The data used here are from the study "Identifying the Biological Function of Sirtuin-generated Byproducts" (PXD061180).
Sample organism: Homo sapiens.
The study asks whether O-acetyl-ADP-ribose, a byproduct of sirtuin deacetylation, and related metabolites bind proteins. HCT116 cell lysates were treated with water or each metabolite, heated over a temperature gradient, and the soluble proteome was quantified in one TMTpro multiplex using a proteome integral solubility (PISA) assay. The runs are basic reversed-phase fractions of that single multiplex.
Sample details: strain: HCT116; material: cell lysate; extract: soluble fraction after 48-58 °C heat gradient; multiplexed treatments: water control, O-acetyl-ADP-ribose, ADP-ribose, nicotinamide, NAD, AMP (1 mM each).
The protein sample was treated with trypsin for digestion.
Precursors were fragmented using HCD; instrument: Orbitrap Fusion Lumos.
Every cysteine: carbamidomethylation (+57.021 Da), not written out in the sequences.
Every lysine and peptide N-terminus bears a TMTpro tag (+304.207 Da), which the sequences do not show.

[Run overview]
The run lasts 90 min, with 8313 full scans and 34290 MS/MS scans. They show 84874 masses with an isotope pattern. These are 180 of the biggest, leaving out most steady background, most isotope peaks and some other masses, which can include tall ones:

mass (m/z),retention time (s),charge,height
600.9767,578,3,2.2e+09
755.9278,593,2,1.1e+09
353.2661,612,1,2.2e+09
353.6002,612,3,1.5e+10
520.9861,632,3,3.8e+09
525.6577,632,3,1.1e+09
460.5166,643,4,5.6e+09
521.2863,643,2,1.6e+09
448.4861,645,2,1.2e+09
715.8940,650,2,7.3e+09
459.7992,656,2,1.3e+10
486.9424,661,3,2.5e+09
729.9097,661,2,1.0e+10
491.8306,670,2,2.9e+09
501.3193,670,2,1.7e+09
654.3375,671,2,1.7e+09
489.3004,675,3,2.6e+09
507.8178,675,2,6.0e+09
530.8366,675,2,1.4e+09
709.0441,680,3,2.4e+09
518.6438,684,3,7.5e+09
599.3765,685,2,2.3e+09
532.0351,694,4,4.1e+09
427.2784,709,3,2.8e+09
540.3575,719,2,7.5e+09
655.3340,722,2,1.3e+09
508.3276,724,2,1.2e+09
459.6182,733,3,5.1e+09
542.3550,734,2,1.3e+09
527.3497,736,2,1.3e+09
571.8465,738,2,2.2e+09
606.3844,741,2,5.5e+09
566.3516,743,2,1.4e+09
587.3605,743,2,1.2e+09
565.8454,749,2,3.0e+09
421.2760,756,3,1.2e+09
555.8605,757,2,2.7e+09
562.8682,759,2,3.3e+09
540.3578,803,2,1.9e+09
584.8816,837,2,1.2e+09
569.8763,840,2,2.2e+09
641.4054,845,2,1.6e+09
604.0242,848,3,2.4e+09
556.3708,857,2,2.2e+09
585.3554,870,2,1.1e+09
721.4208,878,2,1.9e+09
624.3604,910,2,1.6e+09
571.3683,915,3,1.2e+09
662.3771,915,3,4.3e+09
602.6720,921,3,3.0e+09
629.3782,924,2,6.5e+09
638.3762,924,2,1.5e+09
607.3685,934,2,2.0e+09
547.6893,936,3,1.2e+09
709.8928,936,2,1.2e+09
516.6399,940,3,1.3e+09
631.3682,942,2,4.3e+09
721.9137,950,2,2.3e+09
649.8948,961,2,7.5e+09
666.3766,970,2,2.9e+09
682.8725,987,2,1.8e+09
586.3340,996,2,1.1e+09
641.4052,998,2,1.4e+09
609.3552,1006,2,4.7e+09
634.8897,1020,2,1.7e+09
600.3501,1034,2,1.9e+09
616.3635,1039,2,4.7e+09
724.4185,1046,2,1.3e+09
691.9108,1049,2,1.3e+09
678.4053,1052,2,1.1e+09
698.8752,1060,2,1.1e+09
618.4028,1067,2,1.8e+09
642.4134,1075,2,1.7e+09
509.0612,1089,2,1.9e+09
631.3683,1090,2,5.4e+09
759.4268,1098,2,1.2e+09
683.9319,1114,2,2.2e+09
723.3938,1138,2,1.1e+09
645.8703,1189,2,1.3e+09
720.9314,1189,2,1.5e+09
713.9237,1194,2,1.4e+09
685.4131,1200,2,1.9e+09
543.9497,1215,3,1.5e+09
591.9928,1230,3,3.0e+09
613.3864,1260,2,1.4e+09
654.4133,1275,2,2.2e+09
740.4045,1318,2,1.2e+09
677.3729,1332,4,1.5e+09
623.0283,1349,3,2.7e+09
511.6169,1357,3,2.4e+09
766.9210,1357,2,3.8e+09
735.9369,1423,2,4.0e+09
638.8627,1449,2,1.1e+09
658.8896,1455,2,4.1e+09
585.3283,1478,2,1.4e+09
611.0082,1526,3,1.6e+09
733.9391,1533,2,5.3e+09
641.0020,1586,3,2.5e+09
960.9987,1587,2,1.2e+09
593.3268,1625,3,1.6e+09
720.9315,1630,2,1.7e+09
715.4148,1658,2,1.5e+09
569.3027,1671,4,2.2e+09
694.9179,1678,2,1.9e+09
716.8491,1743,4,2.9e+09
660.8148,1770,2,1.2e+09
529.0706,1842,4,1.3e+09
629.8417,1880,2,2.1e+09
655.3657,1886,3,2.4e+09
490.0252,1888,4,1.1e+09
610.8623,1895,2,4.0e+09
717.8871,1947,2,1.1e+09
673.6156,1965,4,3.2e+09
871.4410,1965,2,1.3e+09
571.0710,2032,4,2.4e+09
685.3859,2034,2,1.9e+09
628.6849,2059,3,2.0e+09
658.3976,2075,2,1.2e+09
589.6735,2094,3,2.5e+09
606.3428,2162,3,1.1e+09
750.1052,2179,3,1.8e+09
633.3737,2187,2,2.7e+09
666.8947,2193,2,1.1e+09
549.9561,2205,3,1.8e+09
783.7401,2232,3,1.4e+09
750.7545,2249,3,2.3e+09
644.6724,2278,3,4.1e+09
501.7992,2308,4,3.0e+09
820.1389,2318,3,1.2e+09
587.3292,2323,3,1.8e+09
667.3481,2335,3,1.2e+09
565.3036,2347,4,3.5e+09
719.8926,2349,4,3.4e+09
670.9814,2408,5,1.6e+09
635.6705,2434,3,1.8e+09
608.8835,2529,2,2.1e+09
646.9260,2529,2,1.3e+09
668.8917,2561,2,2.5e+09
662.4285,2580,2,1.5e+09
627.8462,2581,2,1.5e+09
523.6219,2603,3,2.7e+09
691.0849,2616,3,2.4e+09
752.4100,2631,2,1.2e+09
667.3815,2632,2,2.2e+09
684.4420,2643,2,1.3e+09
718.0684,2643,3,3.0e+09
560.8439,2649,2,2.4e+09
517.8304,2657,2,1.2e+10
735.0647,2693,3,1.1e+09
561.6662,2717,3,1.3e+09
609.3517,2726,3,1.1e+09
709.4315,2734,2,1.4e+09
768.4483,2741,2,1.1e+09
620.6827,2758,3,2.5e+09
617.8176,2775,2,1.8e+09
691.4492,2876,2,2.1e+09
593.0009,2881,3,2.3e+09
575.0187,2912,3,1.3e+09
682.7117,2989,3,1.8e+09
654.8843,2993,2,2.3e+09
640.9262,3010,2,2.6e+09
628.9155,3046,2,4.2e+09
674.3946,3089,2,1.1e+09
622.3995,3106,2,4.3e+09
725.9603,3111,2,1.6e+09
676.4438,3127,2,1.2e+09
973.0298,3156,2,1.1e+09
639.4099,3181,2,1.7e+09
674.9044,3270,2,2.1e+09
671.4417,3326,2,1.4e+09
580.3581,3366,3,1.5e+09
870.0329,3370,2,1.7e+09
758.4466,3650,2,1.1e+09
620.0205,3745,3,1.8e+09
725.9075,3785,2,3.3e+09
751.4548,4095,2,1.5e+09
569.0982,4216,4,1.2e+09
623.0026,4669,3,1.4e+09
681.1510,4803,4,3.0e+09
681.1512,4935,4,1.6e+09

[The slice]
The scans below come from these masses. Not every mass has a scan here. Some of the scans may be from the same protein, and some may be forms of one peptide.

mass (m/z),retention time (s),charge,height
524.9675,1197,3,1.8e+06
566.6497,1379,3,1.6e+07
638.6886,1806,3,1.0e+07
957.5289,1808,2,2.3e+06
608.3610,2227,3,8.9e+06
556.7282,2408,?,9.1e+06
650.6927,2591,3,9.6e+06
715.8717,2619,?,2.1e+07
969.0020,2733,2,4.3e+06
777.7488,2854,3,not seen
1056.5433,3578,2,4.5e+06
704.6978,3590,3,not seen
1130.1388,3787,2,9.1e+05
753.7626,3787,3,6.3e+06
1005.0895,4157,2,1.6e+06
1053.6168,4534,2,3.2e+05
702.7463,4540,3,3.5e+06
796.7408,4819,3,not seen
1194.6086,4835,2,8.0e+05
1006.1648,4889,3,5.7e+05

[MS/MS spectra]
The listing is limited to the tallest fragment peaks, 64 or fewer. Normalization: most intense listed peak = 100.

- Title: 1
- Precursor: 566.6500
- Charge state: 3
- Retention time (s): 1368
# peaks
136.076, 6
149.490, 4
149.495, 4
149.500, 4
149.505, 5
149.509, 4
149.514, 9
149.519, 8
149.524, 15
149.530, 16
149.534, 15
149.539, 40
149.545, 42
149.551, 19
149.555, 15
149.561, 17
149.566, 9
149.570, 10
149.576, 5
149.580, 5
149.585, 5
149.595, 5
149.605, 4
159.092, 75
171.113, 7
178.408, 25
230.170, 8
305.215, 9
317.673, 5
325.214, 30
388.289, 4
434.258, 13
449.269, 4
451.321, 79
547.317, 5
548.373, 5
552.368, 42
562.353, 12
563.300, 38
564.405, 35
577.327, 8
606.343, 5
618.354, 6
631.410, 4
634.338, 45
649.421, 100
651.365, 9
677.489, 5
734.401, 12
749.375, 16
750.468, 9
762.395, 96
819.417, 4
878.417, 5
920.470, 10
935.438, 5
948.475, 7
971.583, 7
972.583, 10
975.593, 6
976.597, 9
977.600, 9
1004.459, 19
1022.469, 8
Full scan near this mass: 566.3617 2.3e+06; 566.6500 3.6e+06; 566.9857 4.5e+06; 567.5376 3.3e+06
Peak annotations: 159.092 is immonium W | 305.215 is cleaved tag | 325.214 is y_3²⁺ | 434.258 is b_1 | 451.321 is y_1 | 552.368 is y_2 | 563.300 is b_2 | 606.343 is a_3 | 631.410 is y_3-H2O | 634.338 is b_3 | 649.421 is y_3 | 734.401 is a_4 | 750.468 is y_4 | 762.395 is b_4 | 948.475 is b_5
Candidate: EEAQWTPTK
Match probability: 0.99
Next best: none in contention
Source protein: Centrosomal protein of 170 kDa (CEP170, Q5SW79)

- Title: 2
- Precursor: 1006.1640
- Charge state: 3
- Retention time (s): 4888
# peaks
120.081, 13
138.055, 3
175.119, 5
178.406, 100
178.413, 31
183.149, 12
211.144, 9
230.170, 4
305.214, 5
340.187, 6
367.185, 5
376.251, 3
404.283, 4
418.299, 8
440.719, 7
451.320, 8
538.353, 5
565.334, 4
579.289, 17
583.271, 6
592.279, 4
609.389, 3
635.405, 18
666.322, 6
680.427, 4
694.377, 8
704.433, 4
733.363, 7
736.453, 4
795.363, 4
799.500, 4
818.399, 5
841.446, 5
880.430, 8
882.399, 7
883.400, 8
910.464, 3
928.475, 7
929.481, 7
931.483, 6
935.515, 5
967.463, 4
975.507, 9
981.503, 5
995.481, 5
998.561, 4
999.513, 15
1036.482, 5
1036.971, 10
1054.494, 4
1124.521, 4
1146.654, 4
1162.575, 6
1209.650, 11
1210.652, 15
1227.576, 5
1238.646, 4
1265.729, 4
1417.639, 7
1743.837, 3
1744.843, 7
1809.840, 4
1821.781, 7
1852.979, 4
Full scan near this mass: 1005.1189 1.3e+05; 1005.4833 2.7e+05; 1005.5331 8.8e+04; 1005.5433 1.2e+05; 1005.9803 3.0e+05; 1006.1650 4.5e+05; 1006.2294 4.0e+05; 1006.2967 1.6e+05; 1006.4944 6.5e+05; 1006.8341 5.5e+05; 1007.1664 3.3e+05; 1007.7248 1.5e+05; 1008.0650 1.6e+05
Peak annotations: 120.081 is immonium F | 175.119 is y_1 | 305.214 is cleaved tag | 340.187 is internal PLE | 418.299 is b_1 | 565.334 is b_2 | 579.289 is y_5 | 583.271 is internal PLENE | 666.322 is y_6 | 694.377 is b_3 | 795.363 is y_7 | 818.399 is y_8-CH4SO | 841.446 is b_4 | 882.399 is y_8 | 883.400 is y_8 13C | 910.464 is b_5-H2O | 928.475 is b_5 | 929.481 is b_5 13C | 931.483 is y_9-CH4SO | 935.515 is b_6-CH4SO | 981.503 is b_6-H2O | 995.481 is y_9 | 999.513 is b_6 | 1124.521 is y_10 | 1209.650 is b_8 | 1210.652 is b_8 13C | 1743.837 is y_16-CH4SO | 1744.843 is y_16-CH4SO 13C
Candidate: IM[+15.9949]EFSAPLPLENETEISESGM[+15.9949]TVR
Match probability: 0.99
Next best: none in contention
Source protein: Centrosomal protein of 170 kDa (CEP170, Q5SW79)

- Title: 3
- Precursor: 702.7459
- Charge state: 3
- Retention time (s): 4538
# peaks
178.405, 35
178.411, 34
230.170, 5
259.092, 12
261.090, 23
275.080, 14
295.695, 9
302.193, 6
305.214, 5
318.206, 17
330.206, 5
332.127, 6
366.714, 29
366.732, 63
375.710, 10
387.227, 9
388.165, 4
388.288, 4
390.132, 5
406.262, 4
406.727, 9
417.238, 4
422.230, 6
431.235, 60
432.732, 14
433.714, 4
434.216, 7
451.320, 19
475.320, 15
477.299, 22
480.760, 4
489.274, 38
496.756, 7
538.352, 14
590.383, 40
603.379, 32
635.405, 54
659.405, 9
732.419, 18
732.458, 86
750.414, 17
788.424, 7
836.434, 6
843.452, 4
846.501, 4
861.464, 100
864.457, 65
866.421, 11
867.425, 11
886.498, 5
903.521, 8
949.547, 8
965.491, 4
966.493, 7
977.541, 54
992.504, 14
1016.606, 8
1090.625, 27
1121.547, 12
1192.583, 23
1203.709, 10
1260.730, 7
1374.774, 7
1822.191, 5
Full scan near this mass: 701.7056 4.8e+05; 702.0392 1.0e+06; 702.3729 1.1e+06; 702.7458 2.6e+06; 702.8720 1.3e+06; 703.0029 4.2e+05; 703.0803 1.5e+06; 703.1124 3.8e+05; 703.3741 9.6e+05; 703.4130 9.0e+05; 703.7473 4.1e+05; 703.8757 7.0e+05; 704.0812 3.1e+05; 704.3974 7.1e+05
Peak annotations: 275.080 is internal CN | 305.214 is cleaved tag | 318.206 is y_3²⁺ | 366.732 is y_4²⁺ | 388.165 is internal ICN | 406.262 is b_1 | 451.320 is y_1 | 477.299 is b_2 | 538.352 is y_2 | 590.383 is b_3 | 635.405 is y_3 | 732.458 is y_4 | 750.414 is b_4 | 846.501 is y_5 | 864.457 is b_5 | 886.498 is y_6-NH3 | 903.521 is y_6 | 949.547 is a_6 | 977.541 is b_6 | 1016.606 is y_7 | 1090.625 is b_7 | 1203.709 is b_8 | 1260.730 is b_9 | 1374.774 is b_10
Candidate: TAICNLILGNPPSK
Match probability: 0.99
Next best: none in contention
Source protein: RNA-binding protein PNO1 (PNO1, Q9NRX1)

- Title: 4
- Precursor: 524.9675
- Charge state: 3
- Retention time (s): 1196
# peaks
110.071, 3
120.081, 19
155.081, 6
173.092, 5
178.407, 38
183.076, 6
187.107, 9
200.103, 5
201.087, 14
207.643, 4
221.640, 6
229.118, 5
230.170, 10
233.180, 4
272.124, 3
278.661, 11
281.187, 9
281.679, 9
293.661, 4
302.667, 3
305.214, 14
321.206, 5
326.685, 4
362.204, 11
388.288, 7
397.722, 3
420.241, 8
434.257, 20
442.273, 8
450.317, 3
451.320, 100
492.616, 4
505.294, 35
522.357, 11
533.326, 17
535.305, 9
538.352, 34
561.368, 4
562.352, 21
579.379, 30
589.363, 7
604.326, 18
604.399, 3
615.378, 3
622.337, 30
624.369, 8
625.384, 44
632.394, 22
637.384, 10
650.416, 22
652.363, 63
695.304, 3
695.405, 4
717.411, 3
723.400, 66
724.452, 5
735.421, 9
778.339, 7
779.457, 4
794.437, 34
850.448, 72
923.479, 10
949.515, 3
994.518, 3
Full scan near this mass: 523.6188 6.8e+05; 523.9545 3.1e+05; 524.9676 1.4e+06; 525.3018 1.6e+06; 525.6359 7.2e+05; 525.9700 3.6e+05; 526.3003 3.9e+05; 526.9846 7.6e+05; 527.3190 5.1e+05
Peak annotations: 120.081 is immonium F | 173.092 is internal AE-CO | 183.076 is internal AE-H2O | 200.103 is internal AQ | 201.087 is internal AE | 272.124 is internal AAE | 281.679 is y_2-NH3²⁺ | 305.214 is cleaved tag | 434.257 is b_1 | 451.320 is y_1 | 505.294 is b_2 | 561.368 is y_2-H2O | 562.352 is y_2-NH3 | 579.379 is y_2 | 624.369 is a_3 | 650.416 is y_3 | 652.363 is b_3 | 695.405 is a_4 | 723.400 is b_4 | 779.457 is y_4 | 794.437 is b_5 | 923.479 is b_6 | 994.518 is b_7
Candidate: EAFAAEAQK
Match probability: 0.99
Next best: none in contention
Source protein: Nuclear receptor corepressor 2 (NCOR2, Q9Y618)

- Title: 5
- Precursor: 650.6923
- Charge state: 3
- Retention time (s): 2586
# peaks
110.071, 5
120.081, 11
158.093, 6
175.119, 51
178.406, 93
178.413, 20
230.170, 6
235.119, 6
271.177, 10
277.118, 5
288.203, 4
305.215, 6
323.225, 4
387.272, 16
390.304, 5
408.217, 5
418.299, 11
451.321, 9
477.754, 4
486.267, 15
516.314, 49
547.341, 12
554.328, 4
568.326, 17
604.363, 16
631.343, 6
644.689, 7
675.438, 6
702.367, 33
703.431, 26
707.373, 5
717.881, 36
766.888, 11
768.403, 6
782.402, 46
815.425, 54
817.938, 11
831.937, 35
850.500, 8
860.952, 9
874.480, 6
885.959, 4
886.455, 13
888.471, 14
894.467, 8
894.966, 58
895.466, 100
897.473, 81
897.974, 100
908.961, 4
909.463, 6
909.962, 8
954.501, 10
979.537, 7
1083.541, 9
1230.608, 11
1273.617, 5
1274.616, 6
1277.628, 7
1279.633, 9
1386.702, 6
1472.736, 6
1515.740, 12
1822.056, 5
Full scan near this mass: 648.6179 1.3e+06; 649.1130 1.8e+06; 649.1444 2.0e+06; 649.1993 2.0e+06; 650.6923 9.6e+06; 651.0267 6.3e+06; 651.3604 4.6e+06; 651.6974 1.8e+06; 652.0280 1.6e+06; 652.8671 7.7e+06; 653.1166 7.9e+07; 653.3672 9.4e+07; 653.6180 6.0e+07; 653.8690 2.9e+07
Peak annotations: 120.081 is immonium F | 158.093 is y_1-NH3 | 175.119 is y_1 | 271.177 is y_2-NH3 | 277.118 is internal FE | 288.203 is y_2 | 305.215 is cleaved tag | 387.272 is y_3 | 390.304 is a_1 | 408.217 is y_7²⁺ | 418.299 is b_1 | 477.754 is y_8-NH3²⁺ | 486.267 is y_8²⁺ | 516.314 is y_4 | 547.341 is b_2 | 568.326 is b_7²⁺ | 604.363 is b_3 | 631.343 is y_5 | 644.689 is precursor-H2O³⁺ | 675.438 is a_4 | 702.367 is y_12²⁺ | 703.431 is b_4 | 717.881 is b_10²⁺ | 766.888 is y_13²⁺ | 782.402 is b_11²⁺ | 815.425 is y_7 | 831.937 is b_12²⁺ | 850.500 is b_5 | 888.471 is b_13²⁺ | 954.501 is y_8-NH3 | 979.537 is b_6 | 1083.541 is y_9-NH3 | 1230.608 is y_10-NH3 | 1386.702 is y_12-NH3 | 1515.740 is y_13-NH3
Candidate: IEGVFERPSDEVIR
Match probability: 0.99
Next best: none in contention
Source protein: Inositol-tetrakisphosphate 1-kinase (ITPK1, Q13572)

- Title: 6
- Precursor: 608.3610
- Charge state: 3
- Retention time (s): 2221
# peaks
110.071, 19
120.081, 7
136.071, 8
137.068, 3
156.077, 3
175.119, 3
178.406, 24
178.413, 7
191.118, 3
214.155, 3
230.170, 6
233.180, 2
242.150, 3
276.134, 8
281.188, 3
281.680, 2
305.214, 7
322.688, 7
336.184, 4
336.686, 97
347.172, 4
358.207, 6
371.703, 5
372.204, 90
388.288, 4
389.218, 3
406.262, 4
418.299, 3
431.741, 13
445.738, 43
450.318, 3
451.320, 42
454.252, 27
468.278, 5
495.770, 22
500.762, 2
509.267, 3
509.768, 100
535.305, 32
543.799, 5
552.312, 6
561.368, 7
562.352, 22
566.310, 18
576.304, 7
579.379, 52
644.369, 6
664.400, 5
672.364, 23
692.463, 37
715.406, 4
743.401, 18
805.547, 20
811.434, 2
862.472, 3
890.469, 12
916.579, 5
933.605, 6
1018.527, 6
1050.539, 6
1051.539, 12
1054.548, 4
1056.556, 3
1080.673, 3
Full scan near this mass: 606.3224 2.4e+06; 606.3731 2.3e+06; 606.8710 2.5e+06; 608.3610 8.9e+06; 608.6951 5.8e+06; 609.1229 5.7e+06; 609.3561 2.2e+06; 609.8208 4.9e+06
Peak annotations: 110.071 is immonium H | 120.081 is immonium F | 214.155 is internal QL-CO | 242.150 is internal QL | 276.134 is internal FQ | 281.680 is y_2-NH3²⁺ | 305.214 is cleaved tag | 336.686 is b_3²⁺ | 347.172 is internal AFQ | 372.204 is b_4²⁺ | 389.218 is internal FQL | 406.262 is b_1 | 445.738 is b_5²⁺ | 451.320 is y_1 | 500.762 is b_6-H2O²⁺ | 509.768 is b_6²⁺ | 535.305 is b_2 | 561.368 is y_2-H2O | 562.352 is y_2-NH3 | 566.310 is b_7²⁺ | 579.379 is y_2 | 644.369 is a_3 | 672.364 is b_3 | 692.463 is y_3 | 715.406 is a_4 | 743.401 is b_4 | 805.547 is y_4 | 862.472 is a_5 | 890.469 is b_5 | 916.579 is y_5-NH3 | 933.605 is y_5 | 1018.527 is b_6 | 1080.673 is y_6
Candidate: TEHAFQLIQK
Match probability: 0.99
Next best: none in contention
Source protein: Erythroid differentiation-related factor 1 (EDRF1, Q3B7T1)

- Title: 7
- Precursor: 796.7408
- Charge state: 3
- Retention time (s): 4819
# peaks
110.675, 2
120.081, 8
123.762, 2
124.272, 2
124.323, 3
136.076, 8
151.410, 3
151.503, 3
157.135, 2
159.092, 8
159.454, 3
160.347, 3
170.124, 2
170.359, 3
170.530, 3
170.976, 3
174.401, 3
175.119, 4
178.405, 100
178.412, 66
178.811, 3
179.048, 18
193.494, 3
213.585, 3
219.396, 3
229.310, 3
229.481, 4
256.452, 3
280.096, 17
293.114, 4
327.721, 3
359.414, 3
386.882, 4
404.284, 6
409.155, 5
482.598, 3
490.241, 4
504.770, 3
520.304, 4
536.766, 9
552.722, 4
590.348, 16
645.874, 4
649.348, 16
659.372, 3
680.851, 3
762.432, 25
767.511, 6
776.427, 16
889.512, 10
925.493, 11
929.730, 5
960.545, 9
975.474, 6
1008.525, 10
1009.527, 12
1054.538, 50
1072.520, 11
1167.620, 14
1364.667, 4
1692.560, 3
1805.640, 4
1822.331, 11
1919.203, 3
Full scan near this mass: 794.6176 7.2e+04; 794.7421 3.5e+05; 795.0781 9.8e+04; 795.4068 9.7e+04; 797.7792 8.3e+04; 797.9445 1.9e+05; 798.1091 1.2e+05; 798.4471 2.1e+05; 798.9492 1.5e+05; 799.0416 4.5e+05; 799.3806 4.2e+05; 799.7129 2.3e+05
Peak annotations: 159.092 is immonium W | 175.119 is y_1 | 404.284 is b_1 | 490.241 is y_3 | 504.770 is y_8-CH4SO²⁺ | 536.766 is y_8²⁺ | 590.348 is b_3 | 776.427 is b_4 | 889.512 is b_5 | 960.545 is b_6 | 975.474 is y_7 | 1008.525 is y_8-CH4SO | 1009.527 is y_8-CH4SO 13C | 1072.520 is y_8 | 1364.667 is y_11-CH4SO
Candidate: VADWLAQNNPPQM[+15.9949]LWER
Match probability: 0.99
Next best: none in contention
Source protein: Centrosomal protein of 170 kDa (CEP170, Q5SW79)

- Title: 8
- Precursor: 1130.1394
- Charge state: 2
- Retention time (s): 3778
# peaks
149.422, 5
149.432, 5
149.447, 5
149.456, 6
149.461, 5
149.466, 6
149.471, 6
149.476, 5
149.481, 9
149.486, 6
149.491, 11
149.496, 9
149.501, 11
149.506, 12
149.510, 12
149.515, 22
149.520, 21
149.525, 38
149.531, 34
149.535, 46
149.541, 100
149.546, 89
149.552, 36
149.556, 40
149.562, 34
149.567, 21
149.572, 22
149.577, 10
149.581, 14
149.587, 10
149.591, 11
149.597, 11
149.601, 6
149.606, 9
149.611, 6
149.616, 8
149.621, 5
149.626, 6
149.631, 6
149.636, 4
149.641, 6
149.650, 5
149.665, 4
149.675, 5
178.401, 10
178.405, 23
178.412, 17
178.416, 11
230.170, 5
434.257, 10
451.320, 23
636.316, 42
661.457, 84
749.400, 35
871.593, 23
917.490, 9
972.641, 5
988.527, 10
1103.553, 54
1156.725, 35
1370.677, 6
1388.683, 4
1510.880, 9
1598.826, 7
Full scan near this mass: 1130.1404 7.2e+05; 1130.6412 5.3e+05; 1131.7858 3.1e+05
Peak annotations: 434.257 is b_1 | 451.320 is y_1 | 636.316 is b_3 | 661.457 is y_3 | 749.400 is b_4 | 871.593 is y_5 | 917.490 is b_6 | 972.641 is y_6 | 988.527 is b_7 | 1103.553 is b_8 | 1156.725 is y_8 | 1370.677 is b_11-H2O | 1388.683 is b_11 | 1510.880 is y_12 | 1598.826 is b_13
Candidate: ESDLPAADPSTPIPLK
Match probability: 0.99
Next best: none in contention
Source protein: Erythroid differentiation-related factor 1 (EDRF1, Q3B7T1)

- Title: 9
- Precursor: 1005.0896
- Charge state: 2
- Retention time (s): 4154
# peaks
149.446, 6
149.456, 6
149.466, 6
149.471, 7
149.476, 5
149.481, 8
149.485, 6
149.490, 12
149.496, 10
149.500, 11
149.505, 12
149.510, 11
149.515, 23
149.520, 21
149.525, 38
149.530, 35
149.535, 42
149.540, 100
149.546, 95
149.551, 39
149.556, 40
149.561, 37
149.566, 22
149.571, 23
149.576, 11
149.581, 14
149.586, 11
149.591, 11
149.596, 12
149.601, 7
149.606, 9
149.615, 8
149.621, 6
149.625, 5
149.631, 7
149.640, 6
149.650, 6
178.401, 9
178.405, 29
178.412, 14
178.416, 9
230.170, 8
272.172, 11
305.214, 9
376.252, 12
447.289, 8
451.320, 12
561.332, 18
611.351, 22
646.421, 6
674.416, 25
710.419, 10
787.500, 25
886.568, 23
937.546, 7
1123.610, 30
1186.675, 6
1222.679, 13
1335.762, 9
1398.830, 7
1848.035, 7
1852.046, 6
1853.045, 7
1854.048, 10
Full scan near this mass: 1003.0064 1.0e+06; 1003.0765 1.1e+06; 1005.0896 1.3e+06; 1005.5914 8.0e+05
Peak annotations: 305.214 is cleaved tag | 376.252 is b_1 | 447.289 is b_2 | 451.320 is y_1 | 561.332 is b_3 | 611.351 is y_2 | 646.421 is a_4 | 674.416 is b_4 | 710.419 is y_3 | 787.500 is b_5 | 886.568 is b_6 | 937.546 is y_5 | 1123.610 is y_7 | 1186.675 is b_9 | 1222.679 is y_8 | 1335.762 is y_9 | 1398.830 is b_11
Candidate: AANILVGENLVCK
Match probability: 0.99
Next best: none in contention
Source protein: Tyrosine-protein kinase Yes (YES1, P07947) (or a close relative)

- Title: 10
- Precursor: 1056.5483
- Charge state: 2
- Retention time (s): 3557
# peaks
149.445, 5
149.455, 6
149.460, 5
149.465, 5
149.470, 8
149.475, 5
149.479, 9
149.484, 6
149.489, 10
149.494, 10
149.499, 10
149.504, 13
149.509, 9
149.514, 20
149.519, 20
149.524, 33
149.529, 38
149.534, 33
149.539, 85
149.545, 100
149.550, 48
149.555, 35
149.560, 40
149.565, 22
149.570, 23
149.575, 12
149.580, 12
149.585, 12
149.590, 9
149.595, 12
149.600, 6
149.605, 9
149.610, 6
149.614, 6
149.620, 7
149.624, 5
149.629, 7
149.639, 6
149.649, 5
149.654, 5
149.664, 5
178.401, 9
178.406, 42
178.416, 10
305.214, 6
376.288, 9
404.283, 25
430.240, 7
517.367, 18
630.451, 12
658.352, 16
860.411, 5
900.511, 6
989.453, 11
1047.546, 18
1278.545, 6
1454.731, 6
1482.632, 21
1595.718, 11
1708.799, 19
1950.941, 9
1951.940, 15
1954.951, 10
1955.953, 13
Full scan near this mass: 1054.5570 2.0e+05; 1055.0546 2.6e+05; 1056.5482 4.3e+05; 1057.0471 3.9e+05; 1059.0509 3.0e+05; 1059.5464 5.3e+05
Peak annotations: 305.214 is cleaved tag | 376.288 is a_1 | 404.283 is b_1 | 430.240 is y_4 | 517.367 is b_2 | 630.451 is b_3 | 658.352 is y_6 | 860.411 is y_8 | 989.453 is y_9 | 1047.546 is precursor-H2O²⁺ | 1278.545 is y_12 | 1454.731 is b_11 | 1482.632 is y_14 | 1595.718 is y_15 | 1708.799 is y_16
Candidate: VLLGFSSDESDVEASPR
Match probability: 0.99
Next best: none in contention
Source protein: Inner nuclear membrane protein Man1 (LEMD3, Q9Y2U8)

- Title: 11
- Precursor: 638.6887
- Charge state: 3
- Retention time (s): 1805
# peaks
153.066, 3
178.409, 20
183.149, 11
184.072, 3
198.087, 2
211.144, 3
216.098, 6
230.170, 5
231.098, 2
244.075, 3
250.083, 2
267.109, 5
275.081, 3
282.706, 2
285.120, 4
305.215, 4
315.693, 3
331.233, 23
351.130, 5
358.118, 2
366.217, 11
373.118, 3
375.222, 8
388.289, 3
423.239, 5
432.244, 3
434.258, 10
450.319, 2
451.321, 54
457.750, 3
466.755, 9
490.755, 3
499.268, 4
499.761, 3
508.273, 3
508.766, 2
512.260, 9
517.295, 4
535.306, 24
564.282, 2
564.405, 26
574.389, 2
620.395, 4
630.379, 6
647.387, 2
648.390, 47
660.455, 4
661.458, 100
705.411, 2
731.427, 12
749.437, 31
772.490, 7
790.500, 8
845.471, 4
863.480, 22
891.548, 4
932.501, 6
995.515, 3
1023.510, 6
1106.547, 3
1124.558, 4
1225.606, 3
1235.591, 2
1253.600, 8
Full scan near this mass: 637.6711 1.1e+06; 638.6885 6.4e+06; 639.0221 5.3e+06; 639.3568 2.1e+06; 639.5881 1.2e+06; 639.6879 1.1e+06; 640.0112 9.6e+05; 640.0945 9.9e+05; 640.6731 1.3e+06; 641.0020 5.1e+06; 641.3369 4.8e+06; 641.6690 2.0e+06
Peak annotations: 183.149 is internal PL-CO | 198.087 is internal TN-H2O | 211.144 is internal PL | 216.098 is internal TN | 231.098 is internal TE | 275.081 is internal NC | 282.706 is y_2²⁺ | 305.215 is cleaved tag | 331.233 is y_3²⁺ | 434.258 is b_1 | 451.321 is y_1 | 517.295 is b_2-H2O | 535.306 is b_2 | 564.405 is y_2 | 620.395 is a_3 | 630.379 is b_3-H2O | 648.390 is b_3 | 661.458 is y_3 | 731.427 is b_4-H2O | 749.437 is b_4 | 772.490 is y_4-H2O | 790.500 is y_4 | 845.471 is b_5-H2O | 863.480 is b_5 | 891.548 is y_5 | 995.515 is a_6 | 1023.510 is b_6 | 1106.547 is b_7-H2O | 1124.558 is b_7 | 1225.606 is a_8 | 1235.591 is b_8-H2O | 1253.600 is b_8
Candidate: ETLTNCTEPLK
Match probability: 0.99
Next best: none in contention
Source protein: Negative elongation factor B (NELFB, Q8WX92)

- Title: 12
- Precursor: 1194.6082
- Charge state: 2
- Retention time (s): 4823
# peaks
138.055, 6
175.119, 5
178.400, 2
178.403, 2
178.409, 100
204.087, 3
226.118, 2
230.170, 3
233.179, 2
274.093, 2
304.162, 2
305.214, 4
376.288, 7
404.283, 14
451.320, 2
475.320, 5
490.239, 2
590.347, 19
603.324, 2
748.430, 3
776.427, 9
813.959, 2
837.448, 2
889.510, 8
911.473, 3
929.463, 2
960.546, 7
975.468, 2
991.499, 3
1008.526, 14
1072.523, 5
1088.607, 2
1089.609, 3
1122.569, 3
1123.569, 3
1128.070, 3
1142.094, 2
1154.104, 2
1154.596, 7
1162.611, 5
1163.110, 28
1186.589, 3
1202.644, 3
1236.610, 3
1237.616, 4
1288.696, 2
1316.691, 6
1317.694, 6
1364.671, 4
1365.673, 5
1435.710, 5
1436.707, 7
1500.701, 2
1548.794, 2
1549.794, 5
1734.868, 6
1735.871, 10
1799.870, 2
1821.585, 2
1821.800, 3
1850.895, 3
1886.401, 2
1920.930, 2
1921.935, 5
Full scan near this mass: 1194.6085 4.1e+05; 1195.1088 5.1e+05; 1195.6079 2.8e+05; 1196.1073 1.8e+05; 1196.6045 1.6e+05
Same neutral mass as scan 7, at another charge and at about the same time. Shared peaks include that scan's b_3, b_4, b_5, b_6, y_1, y_3, y_7 and y_8.
Peak annotations: 175.119 is y_1 | 304.162 is y_2 | 305.214 is cleaved tag | 376.288 is a_1 | 404.283 is b_1 | 475.320 is b_2 | 490.239 is y_3 | 590.347 is b_3 | 603.324 is y_4 | 748.430 is a_4 | 776.427 is b_4 | 889.510 is b_5 | 911.473 is y_7-CH4SO | 960.546 is b_6 | 975.468 is y_7 | 1008.526 is y_8-CH4SO | 1072.523 is y_8 | 1088.607 is b_7 | 1089.609 is b_7 13C | 1122.569 is y_9-CH4SO | 1123.569 is y_9-CH4SO 13C | 1162.611 is precursor-CH4SO²⁺ | 1202.644 is b_8 | 1236.610 is y_10-CH4SO | 1237.616 is y_10-CH4SO 13C | 1288.696 is a_9 | 1316.691 is b_9 | 1317.694 is b_9 13C | 1364.671 is y_11-CH4SO | 1365.673 is y_11-CH4SO 13C | 1435.710 is y_12-CH4SO | 1436.707 is y_12-CH4SO 13C | 1548.794 is y_13-CH4SO | 1734.868 is y_14-CH4SO | 1735.871 is y_14-CH4SO 13C | 1920.930 is y_16-CH4SO
Candidate: VADWLAQNNPPQM[+15.9949]LWER
Match probability: 0.99
Next best: none in contention
Source protein: Centrosomal protein of 170 kDa (CEP170, Q5SW79)

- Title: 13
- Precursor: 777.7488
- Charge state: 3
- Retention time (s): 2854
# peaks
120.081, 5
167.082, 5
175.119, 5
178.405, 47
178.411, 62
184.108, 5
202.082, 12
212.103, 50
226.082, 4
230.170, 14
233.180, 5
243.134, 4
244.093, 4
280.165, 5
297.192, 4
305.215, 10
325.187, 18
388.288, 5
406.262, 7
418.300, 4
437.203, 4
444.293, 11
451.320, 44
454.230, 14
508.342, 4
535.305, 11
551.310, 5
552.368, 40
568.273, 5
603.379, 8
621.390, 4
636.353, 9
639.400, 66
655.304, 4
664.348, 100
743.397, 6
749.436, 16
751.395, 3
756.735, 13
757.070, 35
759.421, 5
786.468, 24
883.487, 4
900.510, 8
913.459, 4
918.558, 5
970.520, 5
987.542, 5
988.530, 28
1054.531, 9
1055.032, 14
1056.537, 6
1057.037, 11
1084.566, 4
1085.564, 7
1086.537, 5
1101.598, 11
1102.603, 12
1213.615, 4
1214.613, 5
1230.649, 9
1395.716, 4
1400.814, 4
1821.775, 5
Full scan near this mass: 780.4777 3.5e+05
Peak annotations: 120.081 is immonium F | 184.108 is internal PN-CO | 202.082 is internal NS | 212.103 is internal PN | 226.082 is internal EN-H2O | 243.134 is internal EI | 244.093 is internal EN | 305.215 is cleaved tag | 325.187 is internal IPN | 406.262 is b_1 | 451.320 is y_1 | 454.230 is internal EIPN | 535.305 is b_2 | 552.368 is y_2 | 568.273 is internal PNLEN | 621.390 is y_3-H2O | 636.353 is a_3 | 639.400 is y_3 | 655.304 is internal PNLENS | 664.348 is b_3 | 759.421 is b_4-H2O | 786.468 is y_4 | 883.487 is y_5-NH3 | 900.510 is y_5 | 970.520 is b_6-H2O | 987.542 is y_6 | 988.530 is b_6 | 1230.649 is b_8
Candidate: TEEIPNLENSNFSTK
Match probability: 0.99
Next best: none in contention
Source protein: Erythroid differentiation-related factor 1 (EDRF1, Q3B7T1)

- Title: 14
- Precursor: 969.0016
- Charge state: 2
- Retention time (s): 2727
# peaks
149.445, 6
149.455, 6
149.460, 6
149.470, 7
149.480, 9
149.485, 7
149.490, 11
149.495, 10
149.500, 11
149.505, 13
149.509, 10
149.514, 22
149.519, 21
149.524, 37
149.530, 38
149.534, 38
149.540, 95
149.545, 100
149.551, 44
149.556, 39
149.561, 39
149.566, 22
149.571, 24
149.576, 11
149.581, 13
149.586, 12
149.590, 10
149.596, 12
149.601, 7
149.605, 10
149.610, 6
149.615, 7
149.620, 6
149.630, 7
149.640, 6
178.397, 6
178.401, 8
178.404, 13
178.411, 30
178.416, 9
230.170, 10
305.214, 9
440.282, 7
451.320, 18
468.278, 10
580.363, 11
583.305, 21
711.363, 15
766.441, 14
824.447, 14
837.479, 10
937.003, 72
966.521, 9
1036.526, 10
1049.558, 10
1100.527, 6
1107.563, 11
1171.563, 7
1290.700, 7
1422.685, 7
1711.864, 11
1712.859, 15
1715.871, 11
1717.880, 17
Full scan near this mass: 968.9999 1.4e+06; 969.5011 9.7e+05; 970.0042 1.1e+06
Peak annotations: 305.214 is cleaved tag | 440.282 is a_1 | 451.320 is y_1 | 468.278 is b_1 | 580.363 is y_2 | 583.305 is b_2 | 711.363 is b_3 | 766.441 is y_3 | 824.447 is b_4 | 837.479 is y_4 | 937.003 is precursor-CH4SO²⁺ | 966.521 is y_5 | 1036.526 is b_6-CH4SO | 1049.558 is y_6-CH4SO | 1100.527 is b_6 | 1107.563 is b_7-CH4SO | 1171.563 is b_7 | 1290.700 is y_8-CH4SO | 1422.685 is b_9-CH4SO
Candidate: YDQLM[+15.9949]EAWEK
Match probability: 0.90
Next best: none in contention
Source protein: Nuclear receptor corepressor 2 (NCOR2, Q9Y618) (or a close relative)

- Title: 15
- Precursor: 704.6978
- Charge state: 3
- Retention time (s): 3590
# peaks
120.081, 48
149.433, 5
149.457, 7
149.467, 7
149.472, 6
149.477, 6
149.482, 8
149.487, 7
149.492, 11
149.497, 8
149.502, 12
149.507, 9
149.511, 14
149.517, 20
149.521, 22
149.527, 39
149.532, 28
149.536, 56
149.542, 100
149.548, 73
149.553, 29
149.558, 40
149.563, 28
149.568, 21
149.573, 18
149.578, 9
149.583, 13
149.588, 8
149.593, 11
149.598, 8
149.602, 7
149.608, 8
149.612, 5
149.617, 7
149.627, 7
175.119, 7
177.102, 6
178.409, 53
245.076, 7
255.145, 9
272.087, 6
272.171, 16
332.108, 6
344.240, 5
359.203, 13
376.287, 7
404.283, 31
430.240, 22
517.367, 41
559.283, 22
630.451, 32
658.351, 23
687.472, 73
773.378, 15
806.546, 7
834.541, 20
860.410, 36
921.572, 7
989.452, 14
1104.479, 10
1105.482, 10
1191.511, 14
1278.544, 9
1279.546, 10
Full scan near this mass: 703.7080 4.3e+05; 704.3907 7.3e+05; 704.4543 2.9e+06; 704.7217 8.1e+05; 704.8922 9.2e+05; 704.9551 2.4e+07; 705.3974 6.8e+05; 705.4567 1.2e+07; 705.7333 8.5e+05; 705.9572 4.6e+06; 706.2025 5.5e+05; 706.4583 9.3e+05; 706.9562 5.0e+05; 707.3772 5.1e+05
Same neutral mass as scan 10, at another charge. Shared peaks include that scan's b_1, b_2, b_3, y_4, y_6, y_8, y_9 and y_12.
Peak annotations: 120.081 is immonium F | 175.119 is y_1 | 255.145 is y_2-NH3 | 272.171 is y_2 | 332.108 is internal SDE | 359.203 is y_3 | 376.287 is a_1 | 404.283 is b_1 | 430.240 is y_4 | 517.367 is b_2 | 559.283 is y_5 | 630.451 is b_3 | 658.351 is y_6 | 687.472 is b_4 | 773.378 is y_7 | 806.546 is a_5 | 834.541 is b_5 | 860.410 is y_8 | 921.572 is b_6 | 989.452 is y_9 | 1104.479 is y_10 | 1105.482 is y_10 13C | 1191.511 is y_11 | 1278.544 is y_12 | 1279.546 is y_12 13C
Candidate: VLLGFSSDESDVEASPR
Match probability: 0.99
Next best: none in contention
Source protein: Inner nuclear membrane protein Man1 (LEMD3, Q9Y2U8)

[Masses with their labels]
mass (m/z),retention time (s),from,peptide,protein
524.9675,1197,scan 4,EAFAAEAQK,NCOR2
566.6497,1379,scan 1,EEAQWTPTK,CEP170
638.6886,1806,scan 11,ETLTNCTEPLK,NELFB
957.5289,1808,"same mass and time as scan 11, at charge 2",ETLTNCTEPLK,NELFB
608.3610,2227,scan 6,TEHAFQLIQK,EDRF1
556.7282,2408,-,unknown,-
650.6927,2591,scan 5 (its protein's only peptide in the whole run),IEGVFERPSDEVIR,ITPK1 (rests on one peptide)
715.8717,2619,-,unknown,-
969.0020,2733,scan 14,YDQLM[+15.9949]EAWEK,NCOR2 (or a close relative)
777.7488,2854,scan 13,TEEIPNLENSNFSTK,EDRF1
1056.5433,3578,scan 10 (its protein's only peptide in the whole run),VLLGFSSDESDVEASPR,LEMD3 (rests on one peptide)
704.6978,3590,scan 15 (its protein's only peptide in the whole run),VLLGFSSDESDVEASPR,LEMD3 (rests on one peptide)
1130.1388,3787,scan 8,ESDLPAADPSTPIPLK,EDRF1
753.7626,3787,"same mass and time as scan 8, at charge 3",ESDLPAADPSTPIPLK,EDRF1
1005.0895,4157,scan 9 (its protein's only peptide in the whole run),AANILVGENLVCK,YES1 (or a close relative) (rests on one peptide)
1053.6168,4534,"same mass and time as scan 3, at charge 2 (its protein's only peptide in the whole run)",TAICNLILGNPPSK,PNO1 (rests on one peptide)
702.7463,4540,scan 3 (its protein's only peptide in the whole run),TAICNLILGNPPSK,PNO1 (rests on one peptide)
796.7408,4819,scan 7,VADWLAQNNPPQM[+15.9949]LWER,CEP170
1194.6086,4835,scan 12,VADWLAQNNPPQM[+15.9949]LWER,CEP170
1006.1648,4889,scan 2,IM[+15.9949]EFSAPLPLENETEISESGM[+15.9949]TVR,CEP170

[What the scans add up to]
- Scans 1, 2, 7 and 12: 3 peptides of Centrosomal protein of 170 kDa (CEP170, Q5SW79). These scans cover residues 333-349, 603-626 and 755-763 of its 1584 residues.
- Scans 4 and 14: 2 peptides of Nuclear receptor corepressor 2 (NCOR2, Q9Y618). These scans cover residues 302-311 and 1033-1041 of its 2514 residues. 1 of the peptides could also come from a close relative.
- Scans 6, 8 and 13: 3 peptides of Erythroid differentiation-related factor 1 (EDRF1, Q3B7T1). These scans cover residues 383-397, 622-637 and 1114-1123 of its 1238 residues.